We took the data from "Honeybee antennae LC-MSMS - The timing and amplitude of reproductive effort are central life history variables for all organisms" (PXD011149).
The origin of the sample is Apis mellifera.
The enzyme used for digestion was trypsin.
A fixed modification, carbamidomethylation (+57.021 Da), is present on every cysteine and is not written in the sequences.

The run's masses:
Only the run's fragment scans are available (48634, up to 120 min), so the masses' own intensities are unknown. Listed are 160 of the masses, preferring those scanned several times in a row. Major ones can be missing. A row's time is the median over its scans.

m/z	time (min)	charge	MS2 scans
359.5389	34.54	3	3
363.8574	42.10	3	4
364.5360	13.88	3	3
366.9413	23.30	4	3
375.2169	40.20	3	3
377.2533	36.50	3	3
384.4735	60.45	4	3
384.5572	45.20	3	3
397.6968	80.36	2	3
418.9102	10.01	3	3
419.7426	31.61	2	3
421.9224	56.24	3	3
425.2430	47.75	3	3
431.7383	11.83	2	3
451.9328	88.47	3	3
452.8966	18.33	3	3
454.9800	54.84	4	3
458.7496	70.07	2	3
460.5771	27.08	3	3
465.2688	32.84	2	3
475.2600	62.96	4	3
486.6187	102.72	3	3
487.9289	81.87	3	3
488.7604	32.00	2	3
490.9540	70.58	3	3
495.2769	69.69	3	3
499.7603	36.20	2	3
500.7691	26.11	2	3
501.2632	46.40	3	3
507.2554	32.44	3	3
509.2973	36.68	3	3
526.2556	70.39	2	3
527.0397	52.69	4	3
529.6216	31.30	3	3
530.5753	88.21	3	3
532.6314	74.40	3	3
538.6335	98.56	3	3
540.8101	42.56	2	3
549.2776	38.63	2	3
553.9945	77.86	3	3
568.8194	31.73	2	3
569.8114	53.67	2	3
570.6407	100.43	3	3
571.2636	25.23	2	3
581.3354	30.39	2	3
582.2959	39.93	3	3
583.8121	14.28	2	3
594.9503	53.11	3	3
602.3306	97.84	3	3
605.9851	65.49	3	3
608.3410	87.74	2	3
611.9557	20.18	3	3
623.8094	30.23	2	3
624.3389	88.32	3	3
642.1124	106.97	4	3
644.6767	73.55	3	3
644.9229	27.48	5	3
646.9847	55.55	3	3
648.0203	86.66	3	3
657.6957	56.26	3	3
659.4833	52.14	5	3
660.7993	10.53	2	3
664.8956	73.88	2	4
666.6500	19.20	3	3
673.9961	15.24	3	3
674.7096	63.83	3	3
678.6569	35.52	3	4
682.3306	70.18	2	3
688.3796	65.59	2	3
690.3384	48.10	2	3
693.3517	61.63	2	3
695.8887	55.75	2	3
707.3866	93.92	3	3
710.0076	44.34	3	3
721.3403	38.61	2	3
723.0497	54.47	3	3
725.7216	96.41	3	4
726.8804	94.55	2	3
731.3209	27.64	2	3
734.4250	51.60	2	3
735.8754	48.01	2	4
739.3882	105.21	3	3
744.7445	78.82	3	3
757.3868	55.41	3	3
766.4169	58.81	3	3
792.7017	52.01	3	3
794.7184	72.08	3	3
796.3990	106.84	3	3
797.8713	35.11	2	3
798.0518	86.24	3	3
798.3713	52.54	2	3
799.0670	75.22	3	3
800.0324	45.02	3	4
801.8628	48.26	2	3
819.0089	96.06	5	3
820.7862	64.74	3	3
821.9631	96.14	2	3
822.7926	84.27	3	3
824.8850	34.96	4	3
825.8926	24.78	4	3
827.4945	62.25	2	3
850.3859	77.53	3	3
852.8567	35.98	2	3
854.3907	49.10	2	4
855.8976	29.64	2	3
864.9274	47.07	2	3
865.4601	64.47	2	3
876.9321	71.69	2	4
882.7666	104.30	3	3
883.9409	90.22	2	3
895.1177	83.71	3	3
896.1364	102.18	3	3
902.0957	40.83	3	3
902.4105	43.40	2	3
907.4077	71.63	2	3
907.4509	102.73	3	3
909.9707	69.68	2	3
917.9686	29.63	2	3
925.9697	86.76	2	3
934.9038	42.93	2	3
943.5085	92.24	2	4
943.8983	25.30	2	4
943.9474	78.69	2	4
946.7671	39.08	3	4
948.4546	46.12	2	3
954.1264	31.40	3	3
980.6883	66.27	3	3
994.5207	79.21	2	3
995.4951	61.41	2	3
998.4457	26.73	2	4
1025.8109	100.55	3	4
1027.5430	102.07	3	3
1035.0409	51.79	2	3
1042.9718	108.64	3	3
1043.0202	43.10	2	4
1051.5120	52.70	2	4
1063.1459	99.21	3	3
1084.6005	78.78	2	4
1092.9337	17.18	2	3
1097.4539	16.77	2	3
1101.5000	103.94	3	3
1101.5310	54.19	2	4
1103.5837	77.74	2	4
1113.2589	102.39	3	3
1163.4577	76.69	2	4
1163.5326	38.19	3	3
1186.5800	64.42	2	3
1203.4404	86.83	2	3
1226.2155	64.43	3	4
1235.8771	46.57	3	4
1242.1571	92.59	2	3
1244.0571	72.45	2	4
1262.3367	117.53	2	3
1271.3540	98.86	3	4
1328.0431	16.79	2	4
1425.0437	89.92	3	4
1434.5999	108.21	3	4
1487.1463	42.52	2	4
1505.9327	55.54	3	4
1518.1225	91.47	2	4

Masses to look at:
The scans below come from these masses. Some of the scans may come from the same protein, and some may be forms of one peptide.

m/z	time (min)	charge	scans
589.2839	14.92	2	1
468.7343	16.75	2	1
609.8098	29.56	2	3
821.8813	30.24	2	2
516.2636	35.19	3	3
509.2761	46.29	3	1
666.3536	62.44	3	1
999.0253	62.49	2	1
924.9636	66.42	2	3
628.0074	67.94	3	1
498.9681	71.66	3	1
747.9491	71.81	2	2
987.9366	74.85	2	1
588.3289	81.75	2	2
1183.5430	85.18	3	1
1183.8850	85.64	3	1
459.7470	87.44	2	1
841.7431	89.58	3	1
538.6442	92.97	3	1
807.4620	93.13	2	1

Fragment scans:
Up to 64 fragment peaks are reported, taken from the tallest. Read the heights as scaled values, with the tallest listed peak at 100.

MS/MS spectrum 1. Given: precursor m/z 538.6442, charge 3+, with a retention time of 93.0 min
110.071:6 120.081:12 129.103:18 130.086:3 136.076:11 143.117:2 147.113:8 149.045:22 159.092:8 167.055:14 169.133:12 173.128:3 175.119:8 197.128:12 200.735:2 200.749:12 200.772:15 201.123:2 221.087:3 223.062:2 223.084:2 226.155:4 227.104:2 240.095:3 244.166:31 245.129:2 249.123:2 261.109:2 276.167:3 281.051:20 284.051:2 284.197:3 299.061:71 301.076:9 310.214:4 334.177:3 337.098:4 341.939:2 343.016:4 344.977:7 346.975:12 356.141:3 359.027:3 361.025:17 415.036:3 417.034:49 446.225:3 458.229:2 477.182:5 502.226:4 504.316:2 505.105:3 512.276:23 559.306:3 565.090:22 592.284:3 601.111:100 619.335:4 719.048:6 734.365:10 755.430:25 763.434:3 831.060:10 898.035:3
Proposed peptides:
- EAVYGLLIPVLSDPK (90%)
Source protein: 26S proteasome non-ATPase regulatory subunit 2 (409475, A0A7M7RCJ6)
Interpreted peaks:
- 147.113: y1
- 244.166: y2
- 446.225: y4
- 559.306: y5
- 755.430: y7
- 129.103: y1-H2O
- 130.086: y1-NH3
- 226.155: y2-H2O
- 502.226: b5-H2O
- 136.076: Y immonium

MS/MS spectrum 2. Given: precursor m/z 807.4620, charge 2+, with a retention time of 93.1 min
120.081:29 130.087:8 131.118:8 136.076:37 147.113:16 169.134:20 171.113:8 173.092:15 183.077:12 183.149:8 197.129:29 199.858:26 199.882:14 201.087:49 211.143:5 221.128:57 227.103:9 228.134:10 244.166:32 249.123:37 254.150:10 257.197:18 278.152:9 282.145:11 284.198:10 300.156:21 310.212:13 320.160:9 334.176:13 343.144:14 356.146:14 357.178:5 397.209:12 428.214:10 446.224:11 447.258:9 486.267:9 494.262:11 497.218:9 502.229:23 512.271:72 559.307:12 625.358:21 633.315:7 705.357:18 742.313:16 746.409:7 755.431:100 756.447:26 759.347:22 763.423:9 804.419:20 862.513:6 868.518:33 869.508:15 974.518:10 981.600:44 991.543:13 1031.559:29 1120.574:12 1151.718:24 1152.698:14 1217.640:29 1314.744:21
Same neutral mass as scan 1, in a different charge state and at about the same time. The peaks in common include that scan's y1, y2, y4, y5 and y7.
Proposed peptides:
- EAVYGLLIPVLSDPK (99%)
Source protein: 26S proteasome non-ATPase regulatory subunit 2 (409475, A0A7M7RCJ6)
Interpreted peaks:
- 147.113: y1
- 244.166: y2
- 446.224: y4
- 559.307: y5
- 755.431: y7
- 868.518: y8
- 981.600: y9
- 201.087: b2
- 300.156: b3
- 746.409: b7
- 130.087: y1-NH3
- 428.214: y4-H2O
- 183.077: b2-H2O
- 282.145: b3-H2O
- 502.229: b5-H2O
- 173.092: a2
- 284.198: int. GLL
- 310.212: int. IPV
- 320.160: int. VYG
- 334.176: int. AVY
- 447.258: int. YGLL
- 512.271: int. PVLSD
- 136.076: Y immonium

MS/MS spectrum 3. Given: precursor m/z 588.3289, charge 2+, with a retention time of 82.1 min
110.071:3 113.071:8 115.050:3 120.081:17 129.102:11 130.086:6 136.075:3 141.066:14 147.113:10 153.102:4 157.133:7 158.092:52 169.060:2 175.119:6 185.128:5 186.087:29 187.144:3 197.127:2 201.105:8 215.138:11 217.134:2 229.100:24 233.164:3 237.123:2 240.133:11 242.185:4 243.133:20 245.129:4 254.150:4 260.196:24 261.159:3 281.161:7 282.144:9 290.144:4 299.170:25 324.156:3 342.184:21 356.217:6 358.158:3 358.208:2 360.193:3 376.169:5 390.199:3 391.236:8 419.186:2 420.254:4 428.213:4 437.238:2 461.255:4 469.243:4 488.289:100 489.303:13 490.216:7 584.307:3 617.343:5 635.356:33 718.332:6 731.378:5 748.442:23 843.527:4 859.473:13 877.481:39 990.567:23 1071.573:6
Proposed peptides:
- NALELFPMLK (99%)
Source protein: Glycerol-3-phosphate dehydrogenase (LOC551904, A0A7M7MM53)
Interpreted peaks:
- 147.113: y1
- 260.196: y2
- 391.236: y3
- 488.289: y4
- 635.356: y5
- 748.442: y6
- 877.481: y7
- 990.567: y8
- 186.087: b2
- 299.170: b3
- 428.213: b4
- 129.102: y1-H2O
- 130.086: y1-NH3
- 242.185: y2-H2O
- 859.473: y7-H2O
- 169.060: b2-NH3
- 281.161: b3-H2O
- 282.144: b3-NH3
- 158.092: a2
- 157.133: int. AL-CO
- 185.128: int. AL
- 201.105: int. PM-CO
- 215.138: int. LE-CO
- 217.134: int. FP-CO
- 229.100: int. PM
- 233.164: int. LF-CO
- 243.133: int. LE
- 245.129: int. FP
- 261.159: int. LF
- 342.184: int. PML
- 356.217: int. LEL
- 376.169: int. FPM
- 390.199: int. ELF
- 120.081: F immonium

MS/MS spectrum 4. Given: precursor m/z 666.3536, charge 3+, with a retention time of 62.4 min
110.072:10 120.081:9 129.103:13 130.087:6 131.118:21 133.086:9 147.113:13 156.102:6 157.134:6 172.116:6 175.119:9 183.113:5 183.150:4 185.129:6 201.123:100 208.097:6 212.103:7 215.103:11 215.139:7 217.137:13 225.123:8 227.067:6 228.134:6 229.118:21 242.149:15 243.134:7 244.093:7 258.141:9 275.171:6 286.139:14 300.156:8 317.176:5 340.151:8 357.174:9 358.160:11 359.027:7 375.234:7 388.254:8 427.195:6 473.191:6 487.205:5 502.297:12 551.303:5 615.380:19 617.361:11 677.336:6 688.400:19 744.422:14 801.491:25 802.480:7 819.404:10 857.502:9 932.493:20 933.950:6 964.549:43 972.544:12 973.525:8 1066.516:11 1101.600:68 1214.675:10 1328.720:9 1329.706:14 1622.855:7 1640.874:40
Proposed peptides:
- LQDPNTNLHYLALESLR (99%)
Source protein: 26S proteasome non-ATPase regulatory subunit 2 (409475, A0A7M7RCJ6)
Interpreted peaks:
- 175.119: y1
- 375.234: y3
- 617.361: y5
- 688.400: y6
- 801.491: y7
- 964.549: y8
- 1101.600: y9
- 551.303: y9(2+)
- 1214.675: y10
- 1328.720: y11
- 1640.874: y14
- 242.149: b2
- 357.174: b3
- 1622.855: y14-H2O
- 225.123: b2-NH3
- 340.151: b3-NH3
- 427.195: int. PNTN
- 677.336: int. PNTNLH
- 110.072: H immonium

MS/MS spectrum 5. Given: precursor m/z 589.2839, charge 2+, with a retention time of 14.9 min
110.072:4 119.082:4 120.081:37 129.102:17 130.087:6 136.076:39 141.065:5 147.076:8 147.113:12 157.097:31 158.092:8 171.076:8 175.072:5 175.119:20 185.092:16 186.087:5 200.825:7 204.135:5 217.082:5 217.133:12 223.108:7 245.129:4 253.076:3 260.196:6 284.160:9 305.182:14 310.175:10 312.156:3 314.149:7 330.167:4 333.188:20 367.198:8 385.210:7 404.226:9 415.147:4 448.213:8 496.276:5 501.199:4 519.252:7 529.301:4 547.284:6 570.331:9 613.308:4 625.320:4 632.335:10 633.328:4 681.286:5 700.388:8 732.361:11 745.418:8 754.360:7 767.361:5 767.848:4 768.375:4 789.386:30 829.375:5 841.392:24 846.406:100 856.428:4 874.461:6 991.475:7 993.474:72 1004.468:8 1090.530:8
Proposed peptides:
- SPFGGGQVDSAR (99%)
Source protein: 26S proteasome non-ATPase regulatory subunit 2 (409475, A0A7M7RCJ6)
Interpreted peaks:
- 175.119: y1
- 333.188: y3
- 448.213: y4
- 547.284: y5
- 732.361: y7
- 789.386: y8
- 846.406: y9
- 993.474: y10
- 1090.530: y11
- 185.092: b2
- 158.092: y1-NH3
- 829.375: y9-NH3
- 314.149: b3-H2O
- 157.097: a2
- 186.087: int. GQ
- 217.133: int. PF-CO
- 245.129: int. PF
- 120.081: F immonium
Probable co-eluting peptide: SSYSEESVYK [z=2] - y1 147.113, b2 175.072, y2 310.175, y4 496.276, y5 625.320, y6 754.360, y7 841.392

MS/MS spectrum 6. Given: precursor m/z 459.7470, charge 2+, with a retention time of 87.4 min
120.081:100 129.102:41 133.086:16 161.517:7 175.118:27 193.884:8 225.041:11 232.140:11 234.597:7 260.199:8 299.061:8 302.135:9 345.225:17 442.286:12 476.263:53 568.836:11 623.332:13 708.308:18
Proposed peptides:
- (pyro)-QLAFMLGR (99%)
Source protein: 26S proteasome non-ATPase regulatory subunit 2 (409475, A0A7M7RCJ6)
Interpreted peaks:
- 175.118: y1
- 232.140: y2
- 345.225: y3
- 476.263: y4
- 623.332: y5
- 120.081: F immonium

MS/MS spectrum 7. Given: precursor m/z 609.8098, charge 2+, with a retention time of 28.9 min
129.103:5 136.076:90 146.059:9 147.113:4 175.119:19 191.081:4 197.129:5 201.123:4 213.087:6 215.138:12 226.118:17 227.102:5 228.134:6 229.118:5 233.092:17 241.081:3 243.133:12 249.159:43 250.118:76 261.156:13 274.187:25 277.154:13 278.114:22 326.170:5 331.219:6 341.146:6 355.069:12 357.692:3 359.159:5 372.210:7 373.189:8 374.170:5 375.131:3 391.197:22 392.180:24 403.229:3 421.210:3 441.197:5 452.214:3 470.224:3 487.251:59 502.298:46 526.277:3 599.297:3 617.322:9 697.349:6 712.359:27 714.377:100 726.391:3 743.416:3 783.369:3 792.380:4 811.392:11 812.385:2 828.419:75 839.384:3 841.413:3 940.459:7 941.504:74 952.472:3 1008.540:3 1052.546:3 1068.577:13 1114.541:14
Proposed peptides:
- NYLNPDVEVR (99%)
Source protein: Glycerol-3-phosphate dehydrogenase (LOC551904, A0A7M7MM53)
Interpreted peaks:
- 175.119: y1
- 274.187: y2
- 403.229: y3
- 502.298: y4
- 617.322: y5
- 714.377: y6
- 357.692: y6(2+)
- 828.419: y7
- 941.504: y8
- 278.114: b2
- 391.197: b3
- 697.349: y6-NH3
- 811.392: y7-NH3
- 373.189: b3-H2O
- 374.170: b3-NH3
- 250.118: a2
- 201.123: int. VE-CO
- 213.087: int. PD
- 228.134: int. LN
- 229.118: int. VE
- 249.159: int. YL-CO
- 277.154: int. YL
- 441.197: int. PDVE
- 136.076: Y immonium

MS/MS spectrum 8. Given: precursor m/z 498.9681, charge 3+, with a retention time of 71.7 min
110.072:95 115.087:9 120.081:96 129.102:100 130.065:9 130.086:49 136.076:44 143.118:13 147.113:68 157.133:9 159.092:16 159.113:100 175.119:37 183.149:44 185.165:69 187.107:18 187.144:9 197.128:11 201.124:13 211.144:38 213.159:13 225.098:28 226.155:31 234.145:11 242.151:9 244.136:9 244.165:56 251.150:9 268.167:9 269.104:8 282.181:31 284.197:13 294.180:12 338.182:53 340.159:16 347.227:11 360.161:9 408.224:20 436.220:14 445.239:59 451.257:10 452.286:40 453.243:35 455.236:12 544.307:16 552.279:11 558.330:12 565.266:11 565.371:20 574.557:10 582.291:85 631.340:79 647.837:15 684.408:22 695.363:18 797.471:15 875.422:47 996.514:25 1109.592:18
Proposed peptides:
- SVPLALGLISVSNPK (90%)
Source protein: 26S proteasome non-ATPase regulatory subunit 2 (409475, A0A7M7RCJ6)
Interpreted peaks:
- 147.113: y1
- 244.165: y2
- 445.239: y4
- 544.307: y5
- 631.340: y6
- 187.107: b2
- 129.102: y1-H2O
- 130.086: y1-NH3
- 226.155: y2-H2O
- 159.113: a2
- 242.151: int. ALG
- 282.181: int. PLA
- 284.197: int. LGL
- 452.286: int. PLALG
- 565.371: int. PLALGL

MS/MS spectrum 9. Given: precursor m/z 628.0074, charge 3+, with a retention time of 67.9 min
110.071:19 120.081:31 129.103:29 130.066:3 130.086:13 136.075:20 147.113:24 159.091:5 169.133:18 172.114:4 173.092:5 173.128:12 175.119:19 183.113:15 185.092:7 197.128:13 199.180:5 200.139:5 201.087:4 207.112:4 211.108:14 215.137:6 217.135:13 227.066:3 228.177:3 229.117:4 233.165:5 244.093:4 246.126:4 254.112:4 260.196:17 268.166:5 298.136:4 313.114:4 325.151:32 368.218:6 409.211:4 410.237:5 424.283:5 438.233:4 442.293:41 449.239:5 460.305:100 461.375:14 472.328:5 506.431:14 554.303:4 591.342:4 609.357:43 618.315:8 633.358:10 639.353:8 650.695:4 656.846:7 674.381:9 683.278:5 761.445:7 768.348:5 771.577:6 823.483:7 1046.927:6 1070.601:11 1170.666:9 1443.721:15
Proposed peptides:
- EAIDSPVSFLALHNQIK (80%)
- another sequence or form (20%)
Source protein: DNA helicase (LOC409839, A0A7M7R480), if the peptide is right
Interpreted peaks:
- 147.113: y1
- 260.196: y2
- 639.353: y5
- 823.483: y7
- 1170.666: y10
- 201.087: b2
- 129.103: y1-H2O
- 130.086: y1-NH3
- 173.092: a2
- 110.071: H immonium
- 120.081: F immonium

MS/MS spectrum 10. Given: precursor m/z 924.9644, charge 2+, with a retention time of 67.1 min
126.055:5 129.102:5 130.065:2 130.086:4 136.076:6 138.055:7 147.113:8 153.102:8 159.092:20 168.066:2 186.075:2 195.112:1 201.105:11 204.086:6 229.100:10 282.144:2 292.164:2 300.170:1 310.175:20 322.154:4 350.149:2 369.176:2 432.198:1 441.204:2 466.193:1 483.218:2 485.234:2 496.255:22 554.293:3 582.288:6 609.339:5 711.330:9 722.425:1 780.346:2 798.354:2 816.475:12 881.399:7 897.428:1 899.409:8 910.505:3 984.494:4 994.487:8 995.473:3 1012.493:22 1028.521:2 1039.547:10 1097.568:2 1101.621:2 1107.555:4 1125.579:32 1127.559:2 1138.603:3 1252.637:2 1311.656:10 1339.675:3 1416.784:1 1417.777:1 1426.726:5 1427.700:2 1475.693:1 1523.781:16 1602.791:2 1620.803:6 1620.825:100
Proposed peptides:
- PMPPSSNVESTLIWYK (90%)
Source protein: Sodium/potassium-transporting ATPase subunit beta-2 (408722, A0A7M7R6N0)
Interpreted peaks:
- 147.113: y1
- 310.175: y2
- 496.255: y3
- 609.339: y4
- 722.425: y5
- 910.505: y7
- 1039.547: y8
- 1138.603: y9
- 1252.637: y10
- 1339.675: y11
- 1426.726: y12
- 1523.781: y13
- 1620.825: y14
- 229.100: b2
- 129.102: y1-H2O
- 130.086: y1-NH3
- 292.164: y2-H2O
- 1602.791: y14-H2O
- 201.105: a2
- 195.112: int. PP
- 282.144: int. PPS
- 300.170: int. IW
- 322.154: int. WY-CO
- 350.149: int. WY
- 369.176: int. PPSS
- 483.218: int. PPSSN
- 485.234: int. PSSNV
- 582.288: int. PPSSNV
- 136.076: Y immonium
- 159.092: W immonium

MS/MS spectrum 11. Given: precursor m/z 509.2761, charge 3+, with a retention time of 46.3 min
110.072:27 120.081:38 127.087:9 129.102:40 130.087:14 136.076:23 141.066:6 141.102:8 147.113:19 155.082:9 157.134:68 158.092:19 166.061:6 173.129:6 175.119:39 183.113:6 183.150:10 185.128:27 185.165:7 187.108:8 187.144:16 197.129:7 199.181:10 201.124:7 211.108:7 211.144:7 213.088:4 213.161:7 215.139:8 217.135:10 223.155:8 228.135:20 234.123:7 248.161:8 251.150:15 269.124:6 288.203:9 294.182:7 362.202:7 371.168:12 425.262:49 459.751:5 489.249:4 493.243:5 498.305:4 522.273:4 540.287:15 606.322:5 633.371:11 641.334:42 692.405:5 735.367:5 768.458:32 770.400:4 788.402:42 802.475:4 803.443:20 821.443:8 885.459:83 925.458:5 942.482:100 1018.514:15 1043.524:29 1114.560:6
Proposed peptides:
- AIINATGPFTDHIR (99%)
Source protein: Glycerol-3-phosphate dehydrogenase (LOC551904, A0A7M7MM53)
Interpreted peaks:
- 175.119: y1
- 288.203: y2
- 425.262: y3
- 540.287: y4
- 641.334: y5
- 788.402: y6
- 885.459: y7
- 942.482: y8
- 1043.524: y9
- 522.273: y9(2+)
- 1114.560: y10
- 185.128: b2
- 158.092: y1-NH3
- 770.400: y6-H2O
- 925.458: y8-NH3
- 157.134: a2
- 127.087: int. GP-CO
- 155.082: int. GP
- 223.155: int. HI-CO
- 228.135: int. IN
- 251.150: int. HI
- 110.072: H immonium
- 120.081: F immonium

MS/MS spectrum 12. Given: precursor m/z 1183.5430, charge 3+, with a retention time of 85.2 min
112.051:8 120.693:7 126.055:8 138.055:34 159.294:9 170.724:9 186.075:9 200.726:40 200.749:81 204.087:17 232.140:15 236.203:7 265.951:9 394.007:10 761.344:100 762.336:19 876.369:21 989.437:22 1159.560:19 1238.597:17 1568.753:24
Proposed peptides:
- EICSPSSGAHIVLPGYYSPDQMGLLDPETSDGR (60%)
- another sequence or form (40%)
Source protein: Glycerol-3-phosphate dehydrogenase (LOC551904, A0A7M7MM53), if the peptide is right
Interpreted peaks:
- 232.140: y2
- 761.344: y7
- 876.369: y8
- 1159.560: y11

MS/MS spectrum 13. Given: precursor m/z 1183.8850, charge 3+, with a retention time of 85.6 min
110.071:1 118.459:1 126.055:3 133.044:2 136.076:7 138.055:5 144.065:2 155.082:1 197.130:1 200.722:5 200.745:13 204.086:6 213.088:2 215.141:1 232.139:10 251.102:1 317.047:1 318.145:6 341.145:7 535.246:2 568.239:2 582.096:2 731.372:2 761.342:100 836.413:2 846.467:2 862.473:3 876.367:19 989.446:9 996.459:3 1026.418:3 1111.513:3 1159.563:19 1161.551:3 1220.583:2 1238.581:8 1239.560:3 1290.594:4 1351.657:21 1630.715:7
Proposed peptides:
- EICSPSSGAHIVLPGYYSPDQMGLLDPETSDGR at M+1 (90%)
Source protein: Glycerol-3-phosphate dehydrogenase (LOC551904, A0A7M7MM53)
Interpreted peaks:
- 232.139: y2
- 535.246: y5
- 761.342: y7
- 876.367: y8
- 989.446: y9
- 1159.563: y11
- 1290.594: y12
- 1630.715: y15
- 1026.418: b10
- 1238.581: b12
- 1351.657: b13
- 1220.583: b12-H2O
- 215.141: a2
- 155.082: int. PG
- 213.088: int. PD
- 251.102: int. YS
- 318.145: int. PGY
- 341.145: int. PDQ
- 568.239: int. PGYYS
- 110.071: H immonium
- 133.044: C(cam) immonium
- 136.076: Y immonium

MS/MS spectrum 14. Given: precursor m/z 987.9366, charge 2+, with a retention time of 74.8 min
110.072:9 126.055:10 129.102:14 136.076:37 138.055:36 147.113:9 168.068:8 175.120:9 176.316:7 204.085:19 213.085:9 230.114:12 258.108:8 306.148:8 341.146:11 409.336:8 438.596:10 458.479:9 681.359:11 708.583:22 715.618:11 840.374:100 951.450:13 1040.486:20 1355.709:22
Proposed peptides:
- QETYSYYSLPFCMGTK (85%)
- another sequence or form (15%)
Source protein: Transmembrane 9 superfamily member (LOC551549, A0A7M7H044)
Interpreted peaks:
- 147.113: y1
- 840.374: y7
- 1040.486: y9
- 258.108: b2
- 129.102: y1-H2O
- 341.146: b3-H2O
- 230.114: a2
- 136.076: Y immonium

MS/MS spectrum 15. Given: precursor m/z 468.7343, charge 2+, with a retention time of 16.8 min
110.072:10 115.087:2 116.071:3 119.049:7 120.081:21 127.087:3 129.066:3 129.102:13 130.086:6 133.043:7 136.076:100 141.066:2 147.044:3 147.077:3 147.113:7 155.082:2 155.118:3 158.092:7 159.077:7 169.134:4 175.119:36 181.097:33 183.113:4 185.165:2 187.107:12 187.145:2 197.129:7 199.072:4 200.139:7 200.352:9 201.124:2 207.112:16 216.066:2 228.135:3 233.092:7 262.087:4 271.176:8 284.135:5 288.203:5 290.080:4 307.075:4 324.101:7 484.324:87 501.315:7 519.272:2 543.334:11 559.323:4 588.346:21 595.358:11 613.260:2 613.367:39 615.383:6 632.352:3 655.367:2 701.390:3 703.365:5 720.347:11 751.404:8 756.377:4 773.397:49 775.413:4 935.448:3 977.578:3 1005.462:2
Proposed peptides:
- YCEPVIR (99%)
Source protein: 26S proteasome non-ATPase regulatory subunit 2 (409475, A0A7M7RCJ6)
Interpreted peaks:
- 175.119: y1
- 288.203: y2
- 484.324: y4
- 613.367: y5
- 773.397: y6
- 324.101: b2
- 158.092: y1-NH3
- 271.176: y2-NH3
- 595.358: y5-H2O
- 756.377: y6-NH3
- 169.134: int. PV-CO
- 197.129: int. PV
- 262.087: int. CE-CO
- 290.080: int. CE
- 133.043: C(cam) immonium
- 136.076: Y immonium

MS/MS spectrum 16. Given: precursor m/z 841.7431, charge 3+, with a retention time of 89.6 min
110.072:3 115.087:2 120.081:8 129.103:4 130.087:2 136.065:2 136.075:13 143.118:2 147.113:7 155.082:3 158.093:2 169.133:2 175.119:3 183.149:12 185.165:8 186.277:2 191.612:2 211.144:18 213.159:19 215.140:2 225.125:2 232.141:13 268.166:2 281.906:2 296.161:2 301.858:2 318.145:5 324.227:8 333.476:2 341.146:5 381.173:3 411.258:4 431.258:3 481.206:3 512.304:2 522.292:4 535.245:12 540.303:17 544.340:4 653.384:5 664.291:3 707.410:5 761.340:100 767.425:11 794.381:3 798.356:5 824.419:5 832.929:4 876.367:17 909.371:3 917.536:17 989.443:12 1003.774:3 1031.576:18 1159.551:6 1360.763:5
Proposed peptides:
- IVLPGYYSPDQMGLLDPETSDGR (90%)
Source protein: Glycerol-3-phosphate dehydrogenase (LOC551904, A0A7M7MM53)
Interpreted peaks:
- 175.119: y1
- 232.141: y2
- 535.245: y5
- 664.291: y6
- 761.340: y7
- 381.173: y7(2+)
- 876.367: y8
- 989.443: y9
- 1159.551: y11
- 213.159: b2
- 158.093: y1-NH3
- 185.165: a2
- 155.082: int. PG
- 183.149: int. LP-CO
- 211.144: int. LP
- 268.166: int. LPG
- 318.145: int. PGY
- 341.146: int. PDQ
- 481.206: int. PGYY
- 136.075: Y immonium

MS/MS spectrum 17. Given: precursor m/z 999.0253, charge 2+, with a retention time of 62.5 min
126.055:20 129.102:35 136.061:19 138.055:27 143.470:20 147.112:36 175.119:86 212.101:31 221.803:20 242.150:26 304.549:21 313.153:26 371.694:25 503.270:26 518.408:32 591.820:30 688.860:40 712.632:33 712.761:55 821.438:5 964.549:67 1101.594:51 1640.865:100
The same neutral mass as scan 4, at another charge and at about the same time. Recurring here: scan 4's b2, y1, y8, y9 and y14.
Proposed peptides:
- LQDPNTNLHYLALESLR (90%)
Source protein: 26S proteasome non-ATPase regulatory subunit 2 (409475, A0A7M7RCJ6)
Interpreted peaks:
- 175.119: y1
- 964.549: y8
- 1101.594: y9
- 1640.865: y14
- 242.150: b2
- 313.153: int. PNT

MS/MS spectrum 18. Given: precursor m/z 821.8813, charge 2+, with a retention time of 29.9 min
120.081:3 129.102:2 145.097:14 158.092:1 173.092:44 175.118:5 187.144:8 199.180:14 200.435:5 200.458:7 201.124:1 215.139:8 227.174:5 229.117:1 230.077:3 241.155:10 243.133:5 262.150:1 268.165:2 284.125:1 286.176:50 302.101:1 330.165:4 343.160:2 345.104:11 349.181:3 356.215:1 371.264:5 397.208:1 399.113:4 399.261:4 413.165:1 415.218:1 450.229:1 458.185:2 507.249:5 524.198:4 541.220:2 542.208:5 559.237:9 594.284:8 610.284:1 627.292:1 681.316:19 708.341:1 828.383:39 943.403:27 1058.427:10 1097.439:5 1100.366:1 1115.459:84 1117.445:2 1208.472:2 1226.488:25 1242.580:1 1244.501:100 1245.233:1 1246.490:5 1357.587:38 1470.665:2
Proposed peptides:
- TALIEGDDFSSGTSSR (99%)
Source protein: Glycerol-3-phosphate dehydrogenase (LOC551904, A0A7M7MM53)
Interpreted peaks:
- 175.118: y1
- 262.150: y2
- 349.181: y3
- 450.229: y4
- 507.249: y5
- 594.284: y6
- 681.316: y7
- 828.383: y8
- 943.403: y9
- 1058.427: y10
- 1115.459: y11
- 1244.501: y12
- 1357.587: y13
- 1470.665: y14
- 173.092: b2
- 286.176: b3
- 399.261: b4
- 158.092: y1-NH3
- 1097.439: y11-H2O
- 1226.488: y12-H2O
- 268.165: b3-H2O
- 145.097: a2
- 371.264: a4
- 199.180: int. LI-CO
- 215.139: int. IE-CO
- 227.174: int. LI
- 243.133: int. IE
- 356.215: int. LIE
- 120.081: F immonium

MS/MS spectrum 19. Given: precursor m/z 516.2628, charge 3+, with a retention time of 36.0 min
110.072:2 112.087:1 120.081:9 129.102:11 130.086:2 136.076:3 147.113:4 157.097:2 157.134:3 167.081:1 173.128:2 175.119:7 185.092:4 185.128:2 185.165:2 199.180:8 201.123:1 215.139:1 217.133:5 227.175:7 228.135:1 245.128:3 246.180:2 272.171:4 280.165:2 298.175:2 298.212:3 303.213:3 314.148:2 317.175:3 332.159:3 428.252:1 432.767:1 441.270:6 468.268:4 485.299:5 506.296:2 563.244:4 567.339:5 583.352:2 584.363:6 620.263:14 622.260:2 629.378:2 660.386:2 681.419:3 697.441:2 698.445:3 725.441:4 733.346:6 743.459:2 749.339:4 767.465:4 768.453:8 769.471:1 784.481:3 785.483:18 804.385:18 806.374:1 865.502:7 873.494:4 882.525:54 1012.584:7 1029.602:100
Proposed peptides:
- VKDELTGEQWDVK (90%)
Source protein: Glycerol-3-phosphate dehydrogenase (LOC551904, A0A7M7MM53)
Interpreted peaks:
- 147.113: y1
- 246.180: y2
- 804.385: y6
- 129.102: y1-H2O
- 130.086: y1-NH3
Probable co-eluting peptide: LLAIGPMCR [z=2] - y1 175.119, b2 227.175, b3 298.212, y4 563.244, y5 620.263, y6 733.346

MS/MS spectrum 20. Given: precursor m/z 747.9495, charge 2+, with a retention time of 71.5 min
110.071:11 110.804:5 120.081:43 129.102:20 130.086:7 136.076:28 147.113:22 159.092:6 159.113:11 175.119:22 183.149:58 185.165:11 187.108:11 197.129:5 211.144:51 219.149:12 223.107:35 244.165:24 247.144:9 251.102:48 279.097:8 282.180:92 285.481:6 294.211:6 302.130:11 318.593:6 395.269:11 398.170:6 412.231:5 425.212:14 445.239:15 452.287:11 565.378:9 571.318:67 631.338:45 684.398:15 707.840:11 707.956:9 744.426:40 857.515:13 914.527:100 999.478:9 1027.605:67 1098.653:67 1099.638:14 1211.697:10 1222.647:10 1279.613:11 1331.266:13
The same neutral mass as scan 8, in a different charge state and at about the same time. Shared peaks include scan 8's b2, y1, y2, y4 and y6.
Proposed peptides:
- SVPLALGLISVSNPK (99%)
Source protein: 26S proteasome non-ATPase regulatory subunit 2 (409475, A0A7M7RCJ6)
Interpreted peaks:
- 147.113: y1
- 244.165: y2
- 445.239: y4
- 631.338: y6
- 744.426: y7
- 857.515: y8
- 914.527: y9
- 1027.605: y10
- 1098.653: y11
- 187.108: b2
- 129.102: y1-H2O
- 130.086: y1-NH3
- 159.113: a2
- 282.180: int. PLA
- 452.287: int. PLALG

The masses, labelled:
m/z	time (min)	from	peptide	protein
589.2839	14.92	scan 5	SPFGGGQVDSAR	26S proteasome non-ATPase regulatory subunit 2 (A0A7M7RCJ6)
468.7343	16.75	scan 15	YCEPVIR	26S proteasome non-ATPase regulatory subunit 2 (A0A7M7RCJ6)
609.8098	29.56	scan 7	NYLNPDVEVR	Glycerol-3-phosphate dehydrogenase (A0A7M7MM53)
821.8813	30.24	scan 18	TALIEGDDFSSGTSSR	Glycerol-3-phosphate dehydrogenase (A0A7M7MM53)
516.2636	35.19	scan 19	VKDELTGEQWDVK	Glycerol-3-phosphate dehydrogenase (A0A7M7MM53)
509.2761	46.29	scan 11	AIINATGPFTDHIR	Glycerol-3-phosphate dehydrogenase (A0A7M7MM53)
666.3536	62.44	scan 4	LQDPNTNLHYLALESLR	26S proteasome non-ATPase regulatory subunit 2 (A0A7M7RCJ6)
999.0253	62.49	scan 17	LQDPNTNLHYLALESLR	26S proteasome non-ATPase regulatory subunit 2 (A0A7M7RCJ6)
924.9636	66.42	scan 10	PMPPSSNVESTLIWYK	Sodium/potassium-transporting ATPase subunit beta-2 (A0A7M7R6N0)
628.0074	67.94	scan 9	EAIDSPVSFLALHNQIK (uncertain)	DNA helicase (A0A7M7R480), if the peptide is right
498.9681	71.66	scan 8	SVPLALGLISVSNPK	26S proteasome non-ATPase regulatory subunit 2 (A0A7M7RCJ6)
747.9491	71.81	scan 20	SVPLALGLISVSNPK	26S proteasome non-ATPase regulatory subunit 2 (A0A7M7RCJ6)
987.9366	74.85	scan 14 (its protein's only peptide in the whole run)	QETYSYYSLPFCMGTK	Transmembrane 9 superfamily member (A0A7M7H044) (rests on one peptide)
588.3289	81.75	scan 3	NALELFPMLK	Glycerol-3-phosphate dehydrogenase (A0A7M7MM53)
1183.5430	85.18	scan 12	EICSPSSGAHIVLPGYYSPDQMGLLDPETSDGR (uncertain)	Glycerol-3-phosphate dehydrogenase (A0A7M7MM53), if the peptide is right
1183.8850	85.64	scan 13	EICSPSSGAHIVLPGYYSPDQMGLLDPETSDGR at M+1	Glycerol-3-phosphate dehydrogenase (A0A7M7MM53)
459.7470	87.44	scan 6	(pyro)-QLAFMLGR	26S proteasome non-ATPase regulatory subunit 2 (A0A7M7RCJ6)
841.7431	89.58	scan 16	IVLPGYYSPDQMGLLDPETSDGR	Glycerol-3-phosphate dehydrogenase (A0A7M7MM53)
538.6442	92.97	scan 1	EAVYGLLIPVLSDPK	26S proteasome non-ATPase regulatory subunit 2 (A0A7M7RCJ6)
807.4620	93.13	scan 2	EAVYGLLIPVLSDPK	26S proteasome non-ATPase regulatory subunit 2 (A0A7M7RCJ6)

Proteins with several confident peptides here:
- Scans 1, 2, 4, 5, 6, 8, 15, 17 and 20: 6 peptides of 26S proteasome non-ATPase regulatory subunit 2 (409475, A0A7M7RCJ6). These scans cover residues 44-60, 274-281, 339-350, 476-490, 665-671 and 673-687 of its 892 residues.
- Scans 3, 7, 11, 13, 16, 18 and 19: 7 peptides of Glycerol-3-phosphate dehydrogenase (LOC551904, A0A7M7MM53). These scans cover residues 85-100, 189-198, 259-271, 274-287, 296-328 and 370-379 of its 753 residues. Scan 12 may belong here too.